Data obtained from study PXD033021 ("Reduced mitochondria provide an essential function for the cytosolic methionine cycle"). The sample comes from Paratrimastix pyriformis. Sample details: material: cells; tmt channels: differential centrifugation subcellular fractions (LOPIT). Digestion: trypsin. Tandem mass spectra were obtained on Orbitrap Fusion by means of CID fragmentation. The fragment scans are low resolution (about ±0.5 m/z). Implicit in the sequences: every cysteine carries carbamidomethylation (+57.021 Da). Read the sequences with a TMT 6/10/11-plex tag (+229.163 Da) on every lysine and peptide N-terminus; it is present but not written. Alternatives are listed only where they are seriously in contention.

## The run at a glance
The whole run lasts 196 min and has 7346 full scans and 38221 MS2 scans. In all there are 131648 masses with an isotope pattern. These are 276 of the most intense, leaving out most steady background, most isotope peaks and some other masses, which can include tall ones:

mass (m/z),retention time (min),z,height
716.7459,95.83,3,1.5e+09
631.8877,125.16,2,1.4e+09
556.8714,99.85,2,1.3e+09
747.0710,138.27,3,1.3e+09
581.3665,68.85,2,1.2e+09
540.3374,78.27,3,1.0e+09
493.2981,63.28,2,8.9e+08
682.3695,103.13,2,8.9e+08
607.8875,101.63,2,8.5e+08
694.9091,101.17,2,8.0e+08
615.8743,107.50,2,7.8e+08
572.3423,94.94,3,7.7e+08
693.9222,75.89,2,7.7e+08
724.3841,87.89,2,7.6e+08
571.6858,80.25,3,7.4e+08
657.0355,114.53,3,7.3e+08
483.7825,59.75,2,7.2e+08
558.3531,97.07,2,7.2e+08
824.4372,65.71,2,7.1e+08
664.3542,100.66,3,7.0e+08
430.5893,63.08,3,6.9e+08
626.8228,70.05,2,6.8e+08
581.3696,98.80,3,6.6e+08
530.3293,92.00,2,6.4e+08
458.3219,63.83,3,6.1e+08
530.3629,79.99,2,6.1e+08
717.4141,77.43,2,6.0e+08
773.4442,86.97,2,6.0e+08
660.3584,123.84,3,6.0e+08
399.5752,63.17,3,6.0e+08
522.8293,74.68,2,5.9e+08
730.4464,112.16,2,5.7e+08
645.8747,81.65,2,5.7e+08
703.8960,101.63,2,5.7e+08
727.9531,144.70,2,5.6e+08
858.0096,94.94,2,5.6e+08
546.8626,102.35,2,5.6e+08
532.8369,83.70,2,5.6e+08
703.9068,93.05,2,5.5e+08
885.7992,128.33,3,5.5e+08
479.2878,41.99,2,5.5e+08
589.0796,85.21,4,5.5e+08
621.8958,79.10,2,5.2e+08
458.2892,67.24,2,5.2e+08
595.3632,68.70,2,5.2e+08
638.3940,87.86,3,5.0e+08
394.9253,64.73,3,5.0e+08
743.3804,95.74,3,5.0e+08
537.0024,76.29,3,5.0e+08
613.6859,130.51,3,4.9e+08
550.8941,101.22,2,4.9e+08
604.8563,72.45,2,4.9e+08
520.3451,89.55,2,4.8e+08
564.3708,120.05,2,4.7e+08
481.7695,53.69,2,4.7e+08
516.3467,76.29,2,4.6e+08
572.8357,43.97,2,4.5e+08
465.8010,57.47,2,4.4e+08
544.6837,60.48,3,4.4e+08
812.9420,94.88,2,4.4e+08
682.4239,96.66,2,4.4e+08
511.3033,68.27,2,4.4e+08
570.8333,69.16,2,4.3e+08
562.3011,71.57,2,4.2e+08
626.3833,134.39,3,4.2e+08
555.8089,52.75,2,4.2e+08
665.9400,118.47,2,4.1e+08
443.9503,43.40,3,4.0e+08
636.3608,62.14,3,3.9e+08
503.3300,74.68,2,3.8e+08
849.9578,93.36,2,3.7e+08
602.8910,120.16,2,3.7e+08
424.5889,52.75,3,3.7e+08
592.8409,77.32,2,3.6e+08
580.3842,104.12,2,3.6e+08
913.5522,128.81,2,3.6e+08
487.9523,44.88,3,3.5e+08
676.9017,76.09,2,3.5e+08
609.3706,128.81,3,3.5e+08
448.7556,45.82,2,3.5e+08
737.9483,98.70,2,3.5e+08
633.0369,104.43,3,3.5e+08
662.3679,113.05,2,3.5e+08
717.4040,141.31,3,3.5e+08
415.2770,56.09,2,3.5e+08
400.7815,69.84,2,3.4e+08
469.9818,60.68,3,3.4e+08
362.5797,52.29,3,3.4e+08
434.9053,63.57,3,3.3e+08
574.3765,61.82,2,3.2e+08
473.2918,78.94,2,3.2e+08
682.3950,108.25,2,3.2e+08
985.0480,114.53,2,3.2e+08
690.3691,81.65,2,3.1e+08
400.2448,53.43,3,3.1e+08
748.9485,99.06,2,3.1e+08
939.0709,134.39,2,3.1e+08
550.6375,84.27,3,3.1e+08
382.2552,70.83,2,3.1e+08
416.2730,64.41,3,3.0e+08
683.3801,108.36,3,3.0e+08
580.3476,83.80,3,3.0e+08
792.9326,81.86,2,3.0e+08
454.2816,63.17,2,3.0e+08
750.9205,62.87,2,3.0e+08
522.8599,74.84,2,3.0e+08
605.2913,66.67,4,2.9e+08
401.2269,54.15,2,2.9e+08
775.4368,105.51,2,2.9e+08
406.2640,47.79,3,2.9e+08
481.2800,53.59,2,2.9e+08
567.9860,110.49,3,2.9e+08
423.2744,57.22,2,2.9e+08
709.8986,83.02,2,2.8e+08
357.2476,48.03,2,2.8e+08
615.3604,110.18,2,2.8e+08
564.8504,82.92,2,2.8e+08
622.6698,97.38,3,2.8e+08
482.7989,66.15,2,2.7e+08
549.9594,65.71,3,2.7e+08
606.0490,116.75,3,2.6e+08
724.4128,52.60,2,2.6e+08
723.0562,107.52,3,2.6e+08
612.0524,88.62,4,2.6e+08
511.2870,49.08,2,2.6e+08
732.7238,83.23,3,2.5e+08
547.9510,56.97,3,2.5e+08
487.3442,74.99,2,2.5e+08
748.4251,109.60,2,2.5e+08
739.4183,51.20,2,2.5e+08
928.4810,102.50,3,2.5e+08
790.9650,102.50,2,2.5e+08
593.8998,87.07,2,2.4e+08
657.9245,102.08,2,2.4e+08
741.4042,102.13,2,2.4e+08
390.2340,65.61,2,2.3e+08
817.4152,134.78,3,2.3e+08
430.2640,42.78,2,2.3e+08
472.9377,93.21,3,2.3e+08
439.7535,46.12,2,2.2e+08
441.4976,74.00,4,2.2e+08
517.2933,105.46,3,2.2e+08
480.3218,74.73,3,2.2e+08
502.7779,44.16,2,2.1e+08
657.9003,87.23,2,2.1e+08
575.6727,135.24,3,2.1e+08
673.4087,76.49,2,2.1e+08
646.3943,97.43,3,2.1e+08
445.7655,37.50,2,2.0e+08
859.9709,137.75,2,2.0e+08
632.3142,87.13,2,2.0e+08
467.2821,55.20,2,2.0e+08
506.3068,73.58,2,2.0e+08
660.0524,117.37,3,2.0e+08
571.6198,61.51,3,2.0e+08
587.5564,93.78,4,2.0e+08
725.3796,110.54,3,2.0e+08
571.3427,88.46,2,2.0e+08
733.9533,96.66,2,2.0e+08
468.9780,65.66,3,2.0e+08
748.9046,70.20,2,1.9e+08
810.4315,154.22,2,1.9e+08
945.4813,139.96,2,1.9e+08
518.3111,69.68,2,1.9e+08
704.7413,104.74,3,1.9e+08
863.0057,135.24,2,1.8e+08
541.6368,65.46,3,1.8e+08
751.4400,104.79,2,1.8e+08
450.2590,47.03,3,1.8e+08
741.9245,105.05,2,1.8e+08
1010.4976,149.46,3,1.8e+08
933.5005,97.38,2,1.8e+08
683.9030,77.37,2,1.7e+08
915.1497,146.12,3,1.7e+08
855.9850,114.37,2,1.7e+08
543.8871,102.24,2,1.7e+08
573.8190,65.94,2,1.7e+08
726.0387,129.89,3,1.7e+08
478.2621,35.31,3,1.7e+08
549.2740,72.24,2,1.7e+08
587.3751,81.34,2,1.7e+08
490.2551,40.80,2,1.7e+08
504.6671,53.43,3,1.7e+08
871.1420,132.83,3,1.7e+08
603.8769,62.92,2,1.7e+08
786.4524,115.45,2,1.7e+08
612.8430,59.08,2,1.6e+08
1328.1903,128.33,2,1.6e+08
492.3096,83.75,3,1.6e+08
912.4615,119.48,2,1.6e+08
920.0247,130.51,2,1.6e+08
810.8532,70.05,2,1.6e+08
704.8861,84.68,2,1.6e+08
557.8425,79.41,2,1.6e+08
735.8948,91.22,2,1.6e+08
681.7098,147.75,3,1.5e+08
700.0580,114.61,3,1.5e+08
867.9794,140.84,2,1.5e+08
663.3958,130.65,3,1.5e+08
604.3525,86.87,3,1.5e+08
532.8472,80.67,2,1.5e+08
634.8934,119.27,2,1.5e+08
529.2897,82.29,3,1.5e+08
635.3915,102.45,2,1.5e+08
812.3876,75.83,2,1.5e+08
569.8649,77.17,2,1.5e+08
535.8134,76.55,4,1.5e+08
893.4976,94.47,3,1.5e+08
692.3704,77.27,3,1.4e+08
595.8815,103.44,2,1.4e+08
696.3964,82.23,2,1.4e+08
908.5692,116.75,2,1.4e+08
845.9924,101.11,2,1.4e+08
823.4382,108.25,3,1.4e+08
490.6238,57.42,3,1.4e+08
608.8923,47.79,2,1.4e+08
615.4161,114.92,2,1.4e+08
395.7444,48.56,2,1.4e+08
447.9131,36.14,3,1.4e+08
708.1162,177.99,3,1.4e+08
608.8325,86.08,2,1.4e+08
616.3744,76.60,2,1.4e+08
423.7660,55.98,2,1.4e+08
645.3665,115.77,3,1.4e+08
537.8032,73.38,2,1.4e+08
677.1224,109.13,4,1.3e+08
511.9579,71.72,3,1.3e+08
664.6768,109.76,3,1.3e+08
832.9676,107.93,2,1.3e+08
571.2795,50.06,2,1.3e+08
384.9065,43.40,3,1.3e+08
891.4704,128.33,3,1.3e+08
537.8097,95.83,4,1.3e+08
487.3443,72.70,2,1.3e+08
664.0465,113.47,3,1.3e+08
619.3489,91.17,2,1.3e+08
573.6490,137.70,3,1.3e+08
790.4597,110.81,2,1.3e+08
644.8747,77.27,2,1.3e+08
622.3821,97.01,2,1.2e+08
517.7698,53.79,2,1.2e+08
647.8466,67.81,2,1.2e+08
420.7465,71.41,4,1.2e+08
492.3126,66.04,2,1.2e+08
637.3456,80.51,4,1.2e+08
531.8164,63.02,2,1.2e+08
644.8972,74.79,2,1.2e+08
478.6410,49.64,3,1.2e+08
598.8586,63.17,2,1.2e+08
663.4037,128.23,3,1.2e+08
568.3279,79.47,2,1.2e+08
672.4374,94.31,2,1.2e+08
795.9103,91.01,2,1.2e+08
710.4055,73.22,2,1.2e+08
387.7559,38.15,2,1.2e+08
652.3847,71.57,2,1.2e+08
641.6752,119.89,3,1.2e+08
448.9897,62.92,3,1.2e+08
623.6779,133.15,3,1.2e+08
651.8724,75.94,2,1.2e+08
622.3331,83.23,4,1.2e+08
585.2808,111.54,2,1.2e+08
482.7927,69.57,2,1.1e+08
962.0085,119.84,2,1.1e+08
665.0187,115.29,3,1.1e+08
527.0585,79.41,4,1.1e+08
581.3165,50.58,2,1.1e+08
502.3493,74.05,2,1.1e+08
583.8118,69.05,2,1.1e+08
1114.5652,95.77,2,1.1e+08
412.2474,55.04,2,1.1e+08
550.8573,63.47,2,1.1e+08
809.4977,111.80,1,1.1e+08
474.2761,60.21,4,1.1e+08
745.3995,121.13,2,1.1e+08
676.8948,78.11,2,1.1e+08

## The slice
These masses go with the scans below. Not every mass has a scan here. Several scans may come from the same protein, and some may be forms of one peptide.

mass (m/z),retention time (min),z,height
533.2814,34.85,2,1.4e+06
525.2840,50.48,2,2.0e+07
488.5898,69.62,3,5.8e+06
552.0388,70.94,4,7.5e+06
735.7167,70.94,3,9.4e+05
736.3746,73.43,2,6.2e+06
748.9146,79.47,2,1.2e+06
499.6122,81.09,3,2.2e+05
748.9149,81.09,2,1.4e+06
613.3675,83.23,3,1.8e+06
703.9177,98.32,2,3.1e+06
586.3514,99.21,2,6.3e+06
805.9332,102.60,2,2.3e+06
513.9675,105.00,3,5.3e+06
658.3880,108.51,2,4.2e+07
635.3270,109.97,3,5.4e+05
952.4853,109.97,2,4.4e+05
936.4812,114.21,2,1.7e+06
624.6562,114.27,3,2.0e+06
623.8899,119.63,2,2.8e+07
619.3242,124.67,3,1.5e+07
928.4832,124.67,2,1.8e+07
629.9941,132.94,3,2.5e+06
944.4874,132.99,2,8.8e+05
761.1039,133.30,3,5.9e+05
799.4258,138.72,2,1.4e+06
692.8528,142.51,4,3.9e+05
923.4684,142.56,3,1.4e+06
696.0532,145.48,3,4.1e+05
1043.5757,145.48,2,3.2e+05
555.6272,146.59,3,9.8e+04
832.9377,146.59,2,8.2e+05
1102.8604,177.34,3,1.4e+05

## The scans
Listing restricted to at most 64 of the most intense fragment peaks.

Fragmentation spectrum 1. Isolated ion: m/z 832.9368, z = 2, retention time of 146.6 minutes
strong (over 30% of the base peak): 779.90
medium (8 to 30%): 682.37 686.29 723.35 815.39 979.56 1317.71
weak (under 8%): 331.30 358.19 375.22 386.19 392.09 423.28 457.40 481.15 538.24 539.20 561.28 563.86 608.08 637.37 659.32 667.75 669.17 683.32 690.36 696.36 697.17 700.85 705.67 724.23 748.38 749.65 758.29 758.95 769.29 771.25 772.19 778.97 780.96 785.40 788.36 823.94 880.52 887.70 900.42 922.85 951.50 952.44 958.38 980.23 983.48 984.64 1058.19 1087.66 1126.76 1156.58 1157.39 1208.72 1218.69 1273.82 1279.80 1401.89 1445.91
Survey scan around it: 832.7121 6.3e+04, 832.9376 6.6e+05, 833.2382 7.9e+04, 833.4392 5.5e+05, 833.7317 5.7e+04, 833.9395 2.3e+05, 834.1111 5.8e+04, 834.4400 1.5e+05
Matches:
1. GVAPQPTVFFQNM (0.99)
From: BOS complex subunit NCLN (PAPYR_1996, A0ABQ8UQJ0)
Annotated peaks:
- 386.19: b2
- 457.40: b3
- 539.20: y4
- 682.37: b5
- 683.32: b5 M+1
- 686.29: y5
- 779.90: b6
- 780.96: b6 M+1
- 785.40: y6
- 823.94: prec-18^2
- 880.52: b7
- 979.56: b8
- 983.48: y8
- 984.64: y8 M+1
- 1126.76: b9
- 1208.72: y10
- 1273.82: b10
- 1279.80: y11
- 1401.89: b11

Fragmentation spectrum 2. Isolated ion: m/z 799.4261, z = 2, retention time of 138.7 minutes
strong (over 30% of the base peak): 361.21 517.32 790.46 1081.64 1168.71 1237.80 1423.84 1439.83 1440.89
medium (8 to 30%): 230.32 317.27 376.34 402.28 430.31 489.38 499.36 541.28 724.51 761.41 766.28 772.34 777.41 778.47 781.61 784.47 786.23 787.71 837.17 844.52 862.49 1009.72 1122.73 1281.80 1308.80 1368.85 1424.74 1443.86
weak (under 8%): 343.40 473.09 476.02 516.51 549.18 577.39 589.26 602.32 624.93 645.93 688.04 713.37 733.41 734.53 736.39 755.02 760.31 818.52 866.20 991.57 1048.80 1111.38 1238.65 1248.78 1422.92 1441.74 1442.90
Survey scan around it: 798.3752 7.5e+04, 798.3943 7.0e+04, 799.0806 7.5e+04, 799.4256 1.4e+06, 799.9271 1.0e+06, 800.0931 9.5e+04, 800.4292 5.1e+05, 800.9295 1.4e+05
Matches:
1. SLSPFTFLDADR (0.99)
From: BOS complex subunit NCLN (PAPYR_1996, A0ABQ8UQJ0)
Annotated peaks:
- 317.27: b1
- 343.40: y3-18
- 361.21: y3
- 402.28: a2
- 430.31: b2
- 489.38: a3
- 499.36: b3-18
- 517.32: b3
- 541.28: y9^2
- 589.26: y5
- 733.41: a5
- 736.39: y6
- 761.41: b5
- 790.46: prec-18^2
- 844.52: b6-18
- 862.49: b6
- 991.57: b7-18
- 1009.72: b7
- 1081.64: y9
- 1122.73: b8
- 1168.71: y10
- 1237.80: b9
- 1238.65: b9 M+1
- 1281.80: y11
- 1308.80: b10
- 1423.84: b11
- 1424.74: b11 M+1

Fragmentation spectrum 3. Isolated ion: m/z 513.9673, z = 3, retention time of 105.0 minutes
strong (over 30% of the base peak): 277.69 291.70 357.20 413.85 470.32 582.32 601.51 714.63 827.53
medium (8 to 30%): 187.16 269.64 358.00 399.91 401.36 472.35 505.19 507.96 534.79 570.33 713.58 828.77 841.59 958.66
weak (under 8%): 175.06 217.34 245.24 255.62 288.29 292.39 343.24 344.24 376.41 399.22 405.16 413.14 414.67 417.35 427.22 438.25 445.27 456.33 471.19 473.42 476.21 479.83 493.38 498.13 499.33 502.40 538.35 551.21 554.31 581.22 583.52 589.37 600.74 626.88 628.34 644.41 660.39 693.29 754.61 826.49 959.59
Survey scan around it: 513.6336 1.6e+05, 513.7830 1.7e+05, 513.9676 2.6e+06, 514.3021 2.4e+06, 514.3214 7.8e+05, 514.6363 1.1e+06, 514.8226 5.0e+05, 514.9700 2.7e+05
Matches:
1. NTHMILEALIR (0.99)
From: BOS complex subunit NCLN (PAPYR_1996, A0ABQ8UQJ0)
Annotated peaks:
- 175.06: y1
- 288.29: y2
- 291.70: b3^2
- 399.91: y10^3
- 401.36: y3
- 413.85: b5^2
- 417.35: a2
- 445.27: b2
- 470.32: b6^2
- 472.35: y4
- 473.42: y4 M+1
- 479.83: y8^2
- 507.96: prec-18^3
- 534.79: b7^2
- 554.31: a3
- 570.33: b8^2
- 582.32: b3
- 601.51: y5
- 626.88: b9^2
- 713.58: b4
- 714.63: y6
- 826.49: b5
- 827.53: y7
- 958.66: y8
- 959.59: y8 M+1

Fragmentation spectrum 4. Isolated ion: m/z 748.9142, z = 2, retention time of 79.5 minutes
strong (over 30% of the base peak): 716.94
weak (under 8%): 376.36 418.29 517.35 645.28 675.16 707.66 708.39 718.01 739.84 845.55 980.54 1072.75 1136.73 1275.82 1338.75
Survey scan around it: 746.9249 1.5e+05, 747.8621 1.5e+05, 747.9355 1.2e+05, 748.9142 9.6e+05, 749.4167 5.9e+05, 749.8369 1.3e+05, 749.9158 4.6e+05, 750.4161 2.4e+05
Matches:
1. MGVQLSM[Oxidation]EK (0.90)
From: BOS complex subunit NCLN (PAPYR_1996, A0ABQ8UQJ0)
Annotated peaks:
- 376.36: y1
- 418.29: b2
- 517.35: b3
- 645.28: b4
- 739.84: prec-18^2
- 845.55: b6

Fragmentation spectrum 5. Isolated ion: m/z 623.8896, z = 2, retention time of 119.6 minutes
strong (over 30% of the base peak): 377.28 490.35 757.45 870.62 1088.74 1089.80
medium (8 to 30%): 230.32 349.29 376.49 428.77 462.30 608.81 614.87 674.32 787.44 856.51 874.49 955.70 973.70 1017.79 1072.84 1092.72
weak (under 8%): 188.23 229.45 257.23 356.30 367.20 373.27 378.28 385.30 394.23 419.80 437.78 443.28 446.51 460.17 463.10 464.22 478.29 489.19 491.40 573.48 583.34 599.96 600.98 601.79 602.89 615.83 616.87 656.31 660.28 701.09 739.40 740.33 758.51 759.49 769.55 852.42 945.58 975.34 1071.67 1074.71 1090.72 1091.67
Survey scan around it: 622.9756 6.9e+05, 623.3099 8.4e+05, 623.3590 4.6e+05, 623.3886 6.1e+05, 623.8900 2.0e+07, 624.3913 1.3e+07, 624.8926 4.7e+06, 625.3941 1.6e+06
Matches:
1. FLPSLSVVR (0.99)
From: BOS complex subunit NCLN (PAPYR_1996, A0ABQ8UQJ0)
Annotated peaks:
- 257.23: y2-17
- 349.29: a1
- 356.30: y3-17
- 377.28: b1
- 378.28: b1 M+1
- 460.17: y4
- 462.30: a2
- 490.35: b2
- 491.40: b2 M+1
- 573.48: y5
- 614.87: prec-18^2
- 656.31: b4-18
- 660.28: y6
- 674.32: b4
- 739.40: y7-18
- 740.33: y7-18 M+1
- 757.45: y7
- 758.51: y7 M+1
- 769.55: b5-18
- 787.44: b5
- 856.51: b6-18
- 870.62: y8
- 874.49: b6
- 955.70: b7-18
- 973.70: b7
- 1072.84: b8

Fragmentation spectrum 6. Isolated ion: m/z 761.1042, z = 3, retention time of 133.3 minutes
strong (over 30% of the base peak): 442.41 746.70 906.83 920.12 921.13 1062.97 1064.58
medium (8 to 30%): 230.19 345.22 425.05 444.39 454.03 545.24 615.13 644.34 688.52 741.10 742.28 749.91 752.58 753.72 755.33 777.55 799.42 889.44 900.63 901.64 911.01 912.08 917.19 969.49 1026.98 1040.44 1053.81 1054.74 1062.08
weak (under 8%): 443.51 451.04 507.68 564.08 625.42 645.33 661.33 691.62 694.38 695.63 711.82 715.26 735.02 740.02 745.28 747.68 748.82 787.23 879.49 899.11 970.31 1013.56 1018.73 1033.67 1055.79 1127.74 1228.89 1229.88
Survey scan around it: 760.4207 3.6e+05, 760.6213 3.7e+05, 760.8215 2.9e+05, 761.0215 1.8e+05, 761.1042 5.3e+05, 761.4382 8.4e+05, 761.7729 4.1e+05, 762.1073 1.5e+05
Matches:
1. DVTVDFFTNLTKPGLR (0.99)
From: BOS complex subunit NCLN (PAPYR_1996, A0ABQ8UQJ0)
Annotated peaks:
- 345.22: y3 or b1
- 442.41: y4
- 443.51: y4 M+1
- 444.39: b2
- 451.04: y6^2
- 545.24: b3
- 615.13: y9^2
- 644.34: b4
- 645.33: b4 M+1
- 688.52: y10^2
- 691.62: b10^2
- 755.33: prec-18^3
- 799.42: y5
- 900.63: y6
- 901.64: y6 M+1
- 969.49: y15^2 or b13^2
- 1013.56: y7
- 1053.81: b7 or b15^2
- 1127.74: y8
- 1228.89: y9

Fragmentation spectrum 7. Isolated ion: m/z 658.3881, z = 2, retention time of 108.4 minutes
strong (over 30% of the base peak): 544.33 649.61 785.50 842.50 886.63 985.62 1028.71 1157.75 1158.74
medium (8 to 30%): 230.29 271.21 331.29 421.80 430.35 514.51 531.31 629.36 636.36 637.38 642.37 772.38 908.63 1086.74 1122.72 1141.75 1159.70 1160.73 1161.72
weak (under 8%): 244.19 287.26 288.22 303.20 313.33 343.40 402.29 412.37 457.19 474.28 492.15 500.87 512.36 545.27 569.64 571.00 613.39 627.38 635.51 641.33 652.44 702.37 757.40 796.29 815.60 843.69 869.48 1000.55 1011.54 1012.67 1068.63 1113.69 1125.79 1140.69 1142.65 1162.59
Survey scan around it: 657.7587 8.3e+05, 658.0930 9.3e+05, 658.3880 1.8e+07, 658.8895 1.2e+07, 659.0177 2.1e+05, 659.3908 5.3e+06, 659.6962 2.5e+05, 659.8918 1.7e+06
Matches:
1. TVNIQGWLR (0.99)
From: BOS complex subunit NCLN (PAPYR_1996, A0ABQ8UQJ0)
Annotated peaks:
- 271.21: y2-17
- 288.22: y2
- 303.20: a1
- 331.29: b1
- 402.29: a2
- 412.37: b2-18
- 430.35: b2
- 474.28: y3
- 531.31: y4
- 544.33: b3
- 545.27: b3 M+1
- 642.37: y5-17
- 649.61: prec-18^2
- 772.38: y6
- 785.50: b5
- 842.50: b6
- 843.69: b6 M+1
- 869.48: y7-17
- 886.63: y7
- 985.62: y8
- 1011.54: b7-17
- 1028.71: b7
- 1113.69: a8
- 1141.75: b8
- 1142.65: b8 M+1

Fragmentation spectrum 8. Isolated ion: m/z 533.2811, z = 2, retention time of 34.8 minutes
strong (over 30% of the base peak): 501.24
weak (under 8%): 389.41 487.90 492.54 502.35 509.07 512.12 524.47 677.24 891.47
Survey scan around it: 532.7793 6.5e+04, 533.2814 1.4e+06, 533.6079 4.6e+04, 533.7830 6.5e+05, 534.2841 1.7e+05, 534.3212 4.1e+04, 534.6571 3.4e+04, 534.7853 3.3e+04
Matches:
1. NM[Oxidation]GETLR (0.90)
From: BOS complex subunit NCLN (PAPYR_1996, A0ABQ8UQJ0)
Annotated peaks:
- 389.41: y3
- 501.24: y4-17
- 502.35: y4-17 M+1
- 524.47: prec-18^2
- 677.24: b4
- 891.47: b6

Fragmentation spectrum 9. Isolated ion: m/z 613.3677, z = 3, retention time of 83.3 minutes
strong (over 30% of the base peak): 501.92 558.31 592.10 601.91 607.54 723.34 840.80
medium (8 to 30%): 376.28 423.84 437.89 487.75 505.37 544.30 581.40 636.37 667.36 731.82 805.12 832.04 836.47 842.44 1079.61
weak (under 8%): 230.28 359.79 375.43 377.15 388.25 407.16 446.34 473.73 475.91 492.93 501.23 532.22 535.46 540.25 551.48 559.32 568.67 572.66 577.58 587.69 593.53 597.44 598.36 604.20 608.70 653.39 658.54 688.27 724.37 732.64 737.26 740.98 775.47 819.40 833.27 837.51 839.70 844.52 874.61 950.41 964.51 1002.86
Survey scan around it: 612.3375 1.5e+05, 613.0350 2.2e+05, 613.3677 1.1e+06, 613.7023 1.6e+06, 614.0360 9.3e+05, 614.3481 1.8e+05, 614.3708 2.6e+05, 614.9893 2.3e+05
Matches:
1. KMGVQLSMEK (0.99)
From: BOS complex subunit NCLN (PAPYR_1996, A0ABQ8UQJ0)
Annotated peaks:
- 359.79: b2^2
- 376.28: y1
- 377.15: y1 M+1
- 388.25: b3^2
- 437.89: b4^2
- 501.92: b5^2
- 505.37: y2
- 532.22: y7^2
- 558.31: b6^2
- 601.91: b7^2
- 607.54: prec-18^3
- 636.37: y3
- 667.36: b8^2
- 723.34: y4
- 724.37: y4 M+1
- 731.82: b9^2
- 775.47: b3
- 836.47: y5
- 837.51: y5 M+1
- 874.61: b4
- 964.51: y6

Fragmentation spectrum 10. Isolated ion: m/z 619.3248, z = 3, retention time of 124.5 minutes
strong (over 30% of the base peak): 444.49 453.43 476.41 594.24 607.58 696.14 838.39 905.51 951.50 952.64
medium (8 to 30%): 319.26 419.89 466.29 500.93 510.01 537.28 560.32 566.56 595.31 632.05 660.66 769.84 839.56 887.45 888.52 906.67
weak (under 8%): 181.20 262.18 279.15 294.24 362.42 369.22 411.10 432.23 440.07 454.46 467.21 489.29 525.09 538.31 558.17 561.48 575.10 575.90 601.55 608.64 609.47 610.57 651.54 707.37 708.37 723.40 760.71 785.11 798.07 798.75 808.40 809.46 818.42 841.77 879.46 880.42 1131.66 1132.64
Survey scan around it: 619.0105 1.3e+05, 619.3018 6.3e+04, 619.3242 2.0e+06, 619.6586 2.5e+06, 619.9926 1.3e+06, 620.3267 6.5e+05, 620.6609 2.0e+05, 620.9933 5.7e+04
Matches:
1. MAQYDLPTIGAFGSR (0.99)
From: BOS complex subunit NCLN (PAPYR_1996, A0ABQ8UQJ0)
Annotated peaks:
- 262.18: y2
- 319.26: y3
- 419.89: b5^2
- 432.23: b2
- 444.49: y9-18^2
- 453.43: y9^2
- 466.29: y4
- 467.21: y4 M+1
- 476.41: b6^2
- 500.93: y10-18^2
- 510.01: y10^2
- 537.28: y5
- 538.31: y5 M+1
- 560.32: b3
- 561.48: b3 M+1
- 594.24: y6
- 595.31: y6 M+1
- 632.05: b9^2
- 660.66: b10^2
- 696.14: b11^2
- 707.37: y7
- 708.37: y7 M+1
- 723.40: b4
- 769.84: b12^2
- 798.07: b13^2
- 808.40: y8
- 809.46: y8 M+1
- 838.39: b5
- 839.56: b5 M+1
- 887.45: y9-18
- 888.52: y9-18 M+1
- 905.51: y9
- 951.50: b6
- 952.64: b6 M+1
- 1131.66: b8-18

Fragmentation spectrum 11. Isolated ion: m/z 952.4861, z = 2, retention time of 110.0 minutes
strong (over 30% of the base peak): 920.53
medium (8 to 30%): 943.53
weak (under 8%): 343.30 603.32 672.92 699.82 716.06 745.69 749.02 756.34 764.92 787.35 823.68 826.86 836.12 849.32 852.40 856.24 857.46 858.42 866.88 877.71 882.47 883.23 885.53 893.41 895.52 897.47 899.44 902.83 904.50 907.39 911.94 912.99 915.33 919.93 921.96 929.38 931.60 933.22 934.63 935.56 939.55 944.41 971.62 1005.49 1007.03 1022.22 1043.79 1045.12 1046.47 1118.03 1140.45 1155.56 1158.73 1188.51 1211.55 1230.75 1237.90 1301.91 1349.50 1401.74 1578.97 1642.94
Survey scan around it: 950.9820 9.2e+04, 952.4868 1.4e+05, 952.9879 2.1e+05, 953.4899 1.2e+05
Matches:
1. NM[Oxidation]EEALLAALPEDSR (0.99)
From: BOS complex subunit NCLN (PAPYR_1996, A0ABQ8UQJ0)
Annotated peaks:
- 787.35: y7
- 858.42: y8
- 943.53: prec-18^2
- 971.62: y9
- 1046.47: b7
- 1155.56: y11
- 1188.51: b9
- 1642.94: b13

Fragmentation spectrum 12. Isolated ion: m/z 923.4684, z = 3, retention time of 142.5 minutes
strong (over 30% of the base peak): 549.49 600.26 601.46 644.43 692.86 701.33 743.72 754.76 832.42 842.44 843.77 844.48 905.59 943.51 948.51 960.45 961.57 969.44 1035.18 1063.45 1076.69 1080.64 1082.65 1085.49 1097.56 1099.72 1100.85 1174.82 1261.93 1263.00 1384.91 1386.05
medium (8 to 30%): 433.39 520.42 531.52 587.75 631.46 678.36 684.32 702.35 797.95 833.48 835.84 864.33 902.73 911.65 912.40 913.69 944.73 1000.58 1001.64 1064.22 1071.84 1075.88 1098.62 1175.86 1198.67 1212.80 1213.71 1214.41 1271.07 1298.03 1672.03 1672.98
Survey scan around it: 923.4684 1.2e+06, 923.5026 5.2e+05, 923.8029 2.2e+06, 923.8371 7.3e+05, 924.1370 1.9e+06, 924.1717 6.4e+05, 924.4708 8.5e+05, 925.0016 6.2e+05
Matches:
1. IWDVVTGVLGDTGEHQMTPEQAR (0.99)
From: tryptophan--tRNA ligase (PAPYR_5765, A0ABQ8UH60)
Annotated peaks:
- 549.49: y9^2
- 600.26: y5
- 601.46: y5 M+1
- 644.43: b3
- 692.86: y12^2 or b11^2
- 701.33: y6
- 702.35: y6 M+1
- 743.72: b12^2
- 832.42: y7
- 833.48: y7 M+1
- 835.84: y15^2
- 842.44: b5
- 913.69: y17^2
- 943.51: b6
- 960.45: y8
- 961.57: y8 M+1
- 969.44: b16^2
- 1000.58: b7
- 1001.64: b7 M+1
- 1063.45: y20^2
- 1085.49: b18^2
- 1097.56: y9
- 1098.62: y9 M+1
- 1099.72: b8
- 1100.85: b8 M+1
- 1212.80: b9
- 1213.71: y22^2
- 1261.93: b21^2
- 1298.03: b22^2
- 1384.91: b11 or y12
- 1672.03: b14
- 1672.98: b14 M+1

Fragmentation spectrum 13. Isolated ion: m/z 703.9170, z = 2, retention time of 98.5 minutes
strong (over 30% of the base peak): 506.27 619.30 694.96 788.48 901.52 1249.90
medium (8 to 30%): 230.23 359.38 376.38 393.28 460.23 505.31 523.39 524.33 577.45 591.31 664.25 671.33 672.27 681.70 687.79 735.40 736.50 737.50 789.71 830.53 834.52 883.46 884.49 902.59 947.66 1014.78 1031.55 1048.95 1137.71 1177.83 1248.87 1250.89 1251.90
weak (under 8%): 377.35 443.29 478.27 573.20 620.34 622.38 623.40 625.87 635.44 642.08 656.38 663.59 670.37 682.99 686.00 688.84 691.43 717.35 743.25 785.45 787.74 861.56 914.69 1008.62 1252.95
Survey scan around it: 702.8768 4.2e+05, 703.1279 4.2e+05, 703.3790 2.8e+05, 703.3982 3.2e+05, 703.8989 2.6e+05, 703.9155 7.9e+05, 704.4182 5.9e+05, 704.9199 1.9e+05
Matches:
1. YLASAVLPTSR (0.85)
From: Uncharacterized protein (PAPYR_5221, A0ABQ8UI81)
Annotated peaks:
- 393.28: b1
- 443.29: y4-17
- 460.23: y4
- 478.27: a2
- 506.27: b2
- 573.20: y5
- 577.45: b3
- 664.25: b4
- 672.27: y6
- 694.96: prec-18^2
- 717.35: b5-18
- 735.40: b5
- 830.53: y8
- 834.52: b6
- 883.46: y9-18
- 884.49: y9-17
- 901.52: y9
- 902.59: y9 M+1
- 947.66: b7
- 1014.78: y10

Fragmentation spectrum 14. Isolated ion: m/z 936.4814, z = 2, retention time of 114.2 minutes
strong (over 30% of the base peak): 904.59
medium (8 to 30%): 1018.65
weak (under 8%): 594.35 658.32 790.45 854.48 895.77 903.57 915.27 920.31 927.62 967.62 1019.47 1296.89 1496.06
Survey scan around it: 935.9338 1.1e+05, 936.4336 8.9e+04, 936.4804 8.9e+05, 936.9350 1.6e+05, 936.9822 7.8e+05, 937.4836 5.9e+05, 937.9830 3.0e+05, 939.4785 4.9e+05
Against scan 10, the neutral mass is about 16.00 Da heavier. Recurring here: scan 10's y6. Moved by the same mass: scan 10's b5 to 854.48, b6 to 967.62.
Matches:
1. M[Oxidation]AQYDLPTIGAFGSR (0.90)
From: BOS complex subunit NCLN (PAPYR_1996, A0ABQ8UQJ0)
Annotated peaks:
- 594.35: y6
- 790.45: y8-18
- 854.48: b5
- 927.62: prec-18^2
- 967.62: b6
- 1018.65: y10
- 1019.47: y10 M+1

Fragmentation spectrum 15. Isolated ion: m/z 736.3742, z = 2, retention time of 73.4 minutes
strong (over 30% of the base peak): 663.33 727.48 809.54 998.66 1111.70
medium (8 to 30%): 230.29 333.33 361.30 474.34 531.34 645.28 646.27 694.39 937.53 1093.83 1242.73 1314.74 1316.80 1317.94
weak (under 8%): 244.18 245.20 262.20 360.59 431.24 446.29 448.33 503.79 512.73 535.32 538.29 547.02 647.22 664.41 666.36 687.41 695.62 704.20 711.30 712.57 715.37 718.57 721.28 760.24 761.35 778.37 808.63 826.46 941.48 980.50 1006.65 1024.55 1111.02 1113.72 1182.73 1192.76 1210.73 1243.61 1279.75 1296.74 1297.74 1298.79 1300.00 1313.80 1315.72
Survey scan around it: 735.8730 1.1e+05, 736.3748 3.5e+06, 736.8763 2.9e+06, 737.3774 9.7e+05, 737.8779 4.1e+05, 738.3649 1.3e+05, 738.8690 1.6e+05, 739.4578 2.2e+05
Matches:
1. MIGYDQSSVSR (0.99)
From: tryptophan--tRNA ligase (PAPYR_5765, A0ABQ8UH60)
Annotated peaks:
- 245.20: y2-17
- 262.20: y2
- 333.33: a1
- 361.30: y3 or b1
- 446.29: a2
- 448.33: y4
- 474.34: b2
- 531.34: b3
- 535.32: y5
- 663.33: y6
- 664.41: y6 M+1
- 666.36: a4
- 694.39: b4
- 727.48: prec-18^2
- 778.37: y7
- 809.54: b5
- 937.53: b6
- 941.48: y8
- 998.66: y9
- 1024.55: b7
- 1111.70: y10
- 1192.76: b9-18
- 1210.73: b9
- 1279.75: b10-18
- 1297.74: b10
- 1298.79: b10 M+1

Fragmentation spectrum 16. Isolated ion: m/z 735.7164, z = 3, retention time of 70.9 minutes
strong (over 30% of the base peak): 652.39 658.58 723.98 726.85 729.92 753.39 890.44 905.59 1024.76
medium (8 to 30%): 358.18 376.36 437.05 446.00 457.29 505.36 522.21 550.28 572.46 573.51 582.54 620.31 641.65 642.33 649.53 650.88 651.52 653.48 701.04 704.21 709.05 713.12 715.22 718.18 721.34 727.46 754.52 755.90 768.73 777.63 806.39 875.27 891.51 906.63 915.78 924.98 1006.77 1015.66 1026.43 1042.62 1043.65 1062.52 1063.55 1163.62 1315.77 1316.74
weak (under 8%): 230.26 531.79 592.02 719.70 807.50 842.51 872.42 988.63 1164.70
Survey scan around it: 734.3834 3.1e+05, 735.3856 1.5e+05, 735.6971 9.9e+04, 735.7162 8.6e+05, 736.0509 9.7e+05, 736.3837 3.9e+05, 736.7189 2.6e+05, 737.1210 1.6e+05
Matches:
1. QVYDAVHTGDHTFEK (0.99)
From: BOS complex subunit NCLN (PAPYR_1996, A0ABQ8UQJ0)
Annotated peaks:
- 358.18: b1
- 376.36: y1
- 446.00: y5^2
- 457.29: b2
- 505.36: y2
- 531.79: y7^2
- 572.46: b8^2
- 582.54: y8^2
- 592.02: b9-18^2
- 620.31: b3
- 649.53: b10-18^2
- 650.88: y9^2
- 652.39: y3
- 653.48: y3 M+1
- 658.58: b10^2
- 726.85: b11^2
- 729.92: prec-18^3
- 753.39: y4
- 754.52: y4 M+1
- 777.63: b12^2
- 806.39: b5
- 807.50: b5 M+1
- 872.42: y5-18
- 875.27: y13^2
- 890.44: y5
- 905.59: b6
- 906.63: b6 M+1
- 1042.62: b7
- 1062.52: y7
- 1163.62: y8
- 1164.70: y8 M+1
- 1315.77: b10
- 1316.74: b10 M+1

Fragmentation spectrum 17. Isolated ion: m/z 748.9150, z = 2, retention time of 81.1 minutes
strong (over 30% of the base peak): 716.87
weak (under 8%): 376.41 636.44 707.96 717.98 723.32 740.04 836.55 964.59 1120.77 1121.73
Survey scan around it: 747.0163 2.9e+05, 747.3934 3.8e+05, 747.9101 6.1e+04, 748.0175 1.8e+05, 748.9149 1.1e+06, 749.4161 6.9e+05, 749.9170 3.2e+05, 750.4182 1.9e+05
Matches:
1. M[Oxidation]GVQLSMEK (0.90)
From: BOS complex subunit NCLN (PAPYR_1996, A0ABQ8UQJ0)
Annotated peaks:
- 376.41: y1
- 636.44: y3
- 740.04: prec-18^2

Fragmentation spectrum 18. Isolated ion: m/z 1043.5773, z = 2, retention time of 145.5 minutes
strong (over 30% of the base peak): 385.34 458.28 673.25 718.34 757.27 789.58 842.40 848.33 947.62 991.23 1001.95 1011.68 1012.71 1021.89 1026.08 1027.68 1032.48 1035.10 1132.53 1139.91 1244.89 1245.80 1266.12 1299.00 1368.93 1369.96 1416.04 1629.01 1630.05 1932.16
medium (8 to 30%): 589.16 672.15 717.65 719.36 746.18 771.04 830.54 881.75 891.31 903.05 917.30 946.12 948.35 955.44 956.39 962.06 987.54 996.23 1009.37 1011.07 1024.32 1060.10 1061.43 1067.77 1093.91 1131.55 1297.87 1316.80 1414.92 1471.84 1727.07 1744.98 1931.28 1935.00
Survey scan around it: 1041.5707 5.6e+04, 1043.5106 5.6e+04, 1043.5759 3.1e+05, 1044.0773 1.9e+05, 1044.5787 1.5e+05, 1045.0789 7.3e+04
Matches:
1. LDMEAGTLAIAVGTEPLR (0.99)
From: B30.2/SPRY domain-containing protein (PAPYR_9526, A0ABQ8U853)
Annotated peaks:
- 385.34: y3
- 458.28: b2
- 589.16: b3
- 718.34: b4
- 789.58: b5
- 842.40: y8
- 947.62: b7
- 955.44: y9
- 956.39: y9 M+1
- 1131.55: b9
- 1139.91: y11
- 1244.89: b10
- 1245.80: b10 M+1
- 1297.87: y13
- 1368.93: y14
- 1414.92: b12
- 1471.84: b13
- 1629.01: y16
- 1727.07: y17-17

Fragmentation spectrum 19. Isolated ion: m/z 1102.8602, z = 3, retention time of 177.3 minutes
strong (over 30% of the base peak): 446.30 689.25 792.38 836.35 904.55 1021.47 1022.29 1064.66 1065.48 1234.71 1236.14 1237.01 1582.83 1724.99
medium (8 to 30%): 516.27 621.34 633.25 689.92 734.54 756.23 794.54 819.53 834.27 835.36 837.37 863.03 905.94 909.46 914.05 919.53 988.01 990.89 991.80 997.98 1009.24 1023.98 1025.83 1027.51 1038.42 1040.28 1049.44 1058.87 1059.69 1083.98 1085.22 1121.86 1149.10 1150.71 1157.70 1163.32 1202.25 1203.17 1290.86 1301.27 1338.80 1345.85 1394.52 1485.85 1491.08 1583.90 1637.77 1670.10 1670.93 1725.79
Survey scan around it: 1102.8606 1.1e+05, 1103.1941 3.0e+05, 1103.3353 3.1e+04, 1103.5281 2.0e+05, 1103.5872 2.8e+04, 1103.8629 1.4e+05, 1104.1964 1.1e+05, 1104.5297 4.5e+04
Matches:
1. DIYLGICPEEAFSPDGYTNVFGWGVDR (0.99)
From: B30.2/SPRY domain-containing protein (PAPYR_9526, A0ABQ8U853)
Annotated peaks:
- 446.30: y4
- 621.34: b3
- 689.25: y6
- 734.54: b4
- 819.53: y7-17 or b12^2
- 835.36: y15^2
- 836.35: y7
- 837.37: y7 M+1
- 863.03: b13^2
- 904.55: b6
- 1009.24: y18^2
- 1049.44: y9
- 1064.66: b7
- 1065.48: b7 M+1
- 1150.71: y10
- 1202.25: y21^2
- 1236.14: b20^2
- 1290.86: b9
- 1485.85: y13
- 1582.83: y14
- 1583.90: y14 M+1
- 1637.77: b12
- 1724.99: b13

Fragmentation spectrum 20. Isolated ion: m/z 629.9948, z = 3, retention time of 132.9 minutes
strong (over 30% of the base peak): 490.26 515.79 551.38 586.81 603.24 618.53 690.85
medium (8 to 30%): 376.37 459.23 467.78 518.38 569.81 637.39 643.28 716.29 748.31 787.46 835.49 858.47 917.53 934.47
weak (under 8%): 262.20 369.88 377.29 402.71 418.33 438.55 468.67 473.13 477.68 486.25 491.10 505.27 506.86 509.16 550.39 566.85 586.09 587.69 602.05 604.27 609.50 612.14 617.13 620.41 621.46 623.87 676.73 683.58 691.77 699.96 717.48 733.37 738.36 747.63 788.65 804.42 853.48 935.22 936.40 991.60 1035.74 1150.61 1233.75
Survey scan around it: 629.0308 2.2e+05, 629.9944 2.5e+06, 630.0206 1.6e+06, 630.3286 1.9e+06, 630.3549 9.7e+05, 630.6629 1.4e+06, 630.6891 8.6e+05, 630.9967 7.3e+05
Matches:
1. NMEEALLAALPEDSR (0.99)
From: BOS complex subunit NCLN (PAPYR_1996, A0ABQ8UQJ0)
Annotated peaks:
- 262.20: y2
- 459.23: b6^2
- 506.86: b7-18^2
- 515.79: b7^2
- 551.38: b8^2
- 569.81: y11-17^2 or y11-18^2
- 586.81: b9^2
- 603.24: y5
- 643.28: b10^2 or y12^2
- 716.29: y6 or b4-17
- 733.37: b4
- 787.46: y7
- 788.65: y7 M+1
- 804.42: b5
- 858.47: y8
- 917.53: b6

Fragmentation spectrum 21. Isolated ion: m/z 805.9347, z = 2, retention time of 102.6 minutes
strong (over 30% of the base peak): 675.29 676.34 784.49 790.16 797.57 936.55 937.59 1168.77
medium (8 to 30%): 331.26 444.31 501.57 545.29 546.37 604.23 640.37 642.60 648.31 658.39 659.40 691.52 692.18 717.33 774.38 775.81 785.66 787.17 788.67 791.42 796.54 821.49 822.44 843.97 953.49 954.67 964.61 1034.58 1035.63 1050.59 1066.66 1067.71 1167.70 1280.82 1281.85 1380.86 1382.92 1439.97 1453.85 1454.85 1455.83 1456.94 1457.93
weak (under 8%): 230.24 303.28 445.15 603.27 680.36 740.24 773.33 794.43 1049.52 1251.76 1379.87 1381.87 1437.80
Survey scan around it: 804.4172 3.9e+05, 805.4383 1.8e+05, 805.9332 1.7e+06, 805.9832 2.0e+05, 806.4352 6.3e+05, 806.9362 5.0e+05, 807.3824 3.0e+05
Matches:
1. TITLYDLNSEGR (0.99)
From: Uncharacterized protein (PAPYR_5221, A0ABQ8UI81)
Annotated peaks:
- 303.28: a1
- 331.26: b1
- 444.31: b2
- 445.15: b2 M+1
- 545.29: b3
- 546.37: b3 M+1
- 640.37: b4-18
- 658.39: b4
- 675.29: y6
- 773.33: y7-17
- 790.16: y7
- 821.49: b5
- 936.55: b6
- 953.49: y8
- 1066.66: y9
- 1167.70: y10
- 1280.82: y11
- 1379.87: b10

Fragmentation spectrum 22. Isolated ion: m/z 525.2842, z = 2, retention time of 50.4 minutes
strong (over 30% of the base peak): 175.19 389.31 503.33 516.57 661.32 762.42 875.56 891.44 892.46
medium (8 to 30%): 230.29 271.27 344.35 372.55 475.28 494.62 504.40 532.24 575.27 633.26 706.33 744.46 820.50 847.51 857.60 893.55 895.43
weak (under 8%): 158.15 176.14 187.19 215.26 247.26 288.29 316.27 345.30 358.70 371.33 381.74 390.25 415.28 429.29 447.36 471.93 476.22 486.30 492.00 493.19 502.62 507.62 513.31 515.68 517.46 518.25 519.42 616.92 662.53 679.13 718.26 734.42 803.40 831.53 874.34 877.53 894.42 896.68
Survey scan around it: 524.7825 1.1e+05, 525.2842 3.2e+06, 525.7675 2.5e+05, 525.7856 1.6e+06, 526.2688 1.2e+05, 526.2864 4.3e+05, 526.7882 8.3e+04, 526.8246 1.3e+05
Against scan 8, this peptide measures about 15.99 Da lighter. Recurring here: that scan's y3. Shifted by that mass: scan 8's b4 to 661.32, b6 to 875.56.
Matches:
1. NMGETLR (0.99)
From: BOS complex subunit NCLN (PAPYR_1996, A0ABQ8UQJ0)
Annotated peaks:
- 158.15: y1-17
- 175.19: y1
- 271.27: y2-17
- 288.29: y2
- 316.27: a1
- 344.35: b1
- 371.33: y3-18
- 389.31: y3
- 390.25: y3 M+1
- 447.36: a2
- 475.28: b2
- 476.22: b2 M+1
- 516.57: prec-18^2
- 518.25: y4
- 532.24: b3
- 575.27: y5
- 661.32: b4
- 706.33: y6
- 734.42: a5
- 744.46: b5-18
- 762.42: b5
- 847.51: a6
- 857.60: b6-18
- 875.56: b6

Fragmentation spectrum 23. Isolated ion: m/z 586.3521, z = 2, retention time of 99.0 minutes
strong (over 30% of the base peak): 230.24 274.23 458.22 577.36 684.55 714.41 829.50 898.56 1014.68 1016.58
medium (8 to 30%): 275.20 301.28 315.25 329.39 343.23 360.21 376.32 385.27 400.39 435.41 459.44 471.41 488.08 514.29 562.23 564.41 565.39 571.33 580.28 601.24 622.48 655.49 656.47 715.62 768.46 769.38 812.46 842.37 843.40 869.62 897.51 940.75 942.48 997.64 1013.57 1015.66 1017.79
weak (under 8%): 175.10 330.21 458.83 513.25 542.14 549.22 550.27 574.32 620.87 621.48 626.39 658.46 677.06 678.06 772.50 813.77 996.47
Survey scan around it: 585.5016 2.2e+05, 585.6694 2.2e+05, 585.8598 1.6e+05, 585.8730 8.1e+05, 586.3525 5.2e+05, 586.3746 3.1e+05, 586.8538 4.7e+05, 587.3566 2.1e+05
Matches:
1. IDLLQGAGR (0.99)
From: Uncharacterized protein (PAPYR_5221, A0ABQ8UI81)
Annotated peaks:
- 175.10: y1
- 301.28: y6^2
- 315.25: a1
- 343.23: b1
- 360.21: y4
- 458.22: b2
- 571.33: b3
- 577.36: prec-18^2
- 601.24: y6
- 684.55: b4
- 714.41: y7
- 812.46: b5
- 829.50: y8
- 869.62: b6
- 997.64: b8

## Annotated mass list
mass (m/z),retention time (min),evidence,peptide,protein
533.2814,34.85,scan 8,NM[Oxidation]GETLR,BOS complex subunit NCLN (A0ABQ8UQJ0)
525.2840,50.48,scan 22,NMGETLR,BOS complex subunit NCLN (A0ABQ8UQJ0)
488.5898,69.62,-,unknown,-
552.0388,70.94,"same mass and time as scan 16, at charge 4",QVYDAVHTGDHTFEK,BOS complex subunit NCLN (A0ABQ8UQJ0)
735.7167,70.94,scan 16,QVYDAVHTGDHTFEK,BOS complex subunit NCLN (A0ABQ8UQJ0)
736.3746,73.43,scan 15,MIGYDQSSVSR,tryptophan--tRNA ligase (A0ABQ8UH60)
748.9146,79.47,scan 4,MGVQLSM[Oxidation]EK,BOS complex subunit NCLN (A0ABQ8UQJ0)
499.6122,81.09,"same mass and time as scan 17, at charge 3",M[Oxidation]GVQLSMEK,BOS complex subunit NCLN (A0ABQ8UQJ0)
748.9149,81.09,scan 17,M[Oxidation]GVQLSMEK,BOS complex subunit NCLN (A0ABQ8UQJ0)
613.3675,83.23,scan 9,KMGVQLSMEK,BOS complex subunit NCLN (A0ABQ8UQJ0)
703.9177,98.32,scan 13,YLASAVLPTSR,Uncharacterized protein (A0ABQ8UI81)
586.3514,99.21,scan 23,IDLLQGAGR,Uncharacterized protein (A0ABQ8UI81)
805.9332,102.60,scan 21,TITLYDLNSEGR,Uncharacterized protein (A0ABQ8UI81)
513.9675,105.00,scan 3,NTHMILEALIR,BOS complex subunit NCLN (A0ABQ8UQJ0)
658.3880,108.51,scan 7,TVNIQGWLR,BOS complex subunit NCLN (A0ABQ8UQJ0)
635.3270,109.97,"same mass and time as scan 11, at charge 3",NM[Oxidation]EEALLAALPEDSR,BOS complex subunit NCLN (A0ABQ8UQJ0)
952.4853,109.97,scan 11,NM[Oxidation]EEALLAALPEDSR,BOS complex subunit NCLN (A0ABQ8UQJ0)
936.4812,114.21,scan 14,M[Oxidation]AQYDLPTIGAFGSR,BOS complex subunit NCLN (A0ABQ8UQJ0)
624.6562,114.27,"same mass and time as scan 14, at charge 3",M[Oxidation]AQYDLPTIGAFGSR,BOS complex subunit NCLN (A0ABQ8UQJ0)
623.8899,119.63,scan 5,FLPSLSVVR,BOS complex subunit NCLN (A0ABQ8UQJ0)
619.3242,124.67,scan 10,MAQYDLPTIGAFGSR,BOS complex subunit NCLN (A0ABQ8UQJ0)
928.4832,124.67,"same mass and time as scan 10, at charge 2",MAQYDLPTIGAFGSR,BOS complex subunit NCLN (A0ABQ8UQJ0)
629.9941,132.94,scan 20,NMEEALLAALPEDSR,BOS complex subunit NCLN (A0ABQ8UQJ0)
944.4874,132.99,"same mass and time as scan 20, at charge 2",NMEEALLAALPEDSR,BOS complex subunit NCLN (A0ABQ8UQJ0)
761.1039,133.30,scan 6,DVTVDFFTNLTKPGLR,BOS complex subunit NCLN (A0ABQ8UQJ0)
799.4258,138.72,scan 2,SLSPFTFLDADR,BOS complex subunit NCLN (A0ABQ8UQJ0)
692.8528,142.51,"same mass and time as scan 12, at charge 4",IWDVVTGVLGDTGEHQMTPEQAR,tryptophan--tRNA ligase (A0ABQ8UH60)
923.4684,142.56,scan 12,IWDVVTGVLGDTGEHQMTPEQAR,tryptophan--tRNA ligase (A0ABQ8UH60)
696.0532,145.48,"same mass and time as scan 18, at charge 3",LDMEAGTLAIAVGTEPLR,B30.2/SPRY domain-containing protein (A0ABQ8U853)
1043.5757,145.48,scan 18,LDMEAGTLAIAVGTEPLR,B30.2/SPRY domain-containing protein (A0ABQ8U853)
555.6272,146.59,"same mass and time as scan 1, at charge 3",GVAPQPTVFFQNM,BOS complex subunit NCLN (A0ABQ8UQJ0)
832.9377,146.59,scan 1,GVAPQPTVFFQNM,BOS complex subunit NCLN (A0ABQ8UQJ0)
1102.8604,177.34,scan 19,DIYLGICPEEAFSPDGYTNVFGWGVDR,B30.2/SPRY domain-containing protein (A0ABQ8U853)

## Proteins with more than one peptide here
- Scans 1, 2, 3, 4, 5, 6, 7, 8, 9, 10, 11, 14, 16, 17, 20 and 22: 12 peptides of BOS complex subunit NCLN (PAPYR_1996, A0ABQ8UQJ0). These scans cover residues 27-41, 48-75, 122-136, 153-161, 286-295, 315-340, 381-391, 450-456 and 510-518 of its 528 residues.
- Scans 12 and 15: 2 peptides of tryptophan--tRNA ligase (PAPYR_5765, A0ABQ8UH60). These scans cover residues 535-557 and 576-586 of its 2800 residues.
- Scans 13, 21 and 23: 3 peptides of Uncharacterized protein (PAPYR_5221, A0ABQ8UI81). These scans cover residues 178-189, 332-340 and 443-453 of its 826 residues.
- Scans 18 and 19: 2 peptides of B30.2/SPRY domain-containing protein (PAPYR_9526, A0ABQ8U853). These scans cover residues 111-137 and 168-185 of its 270 residues.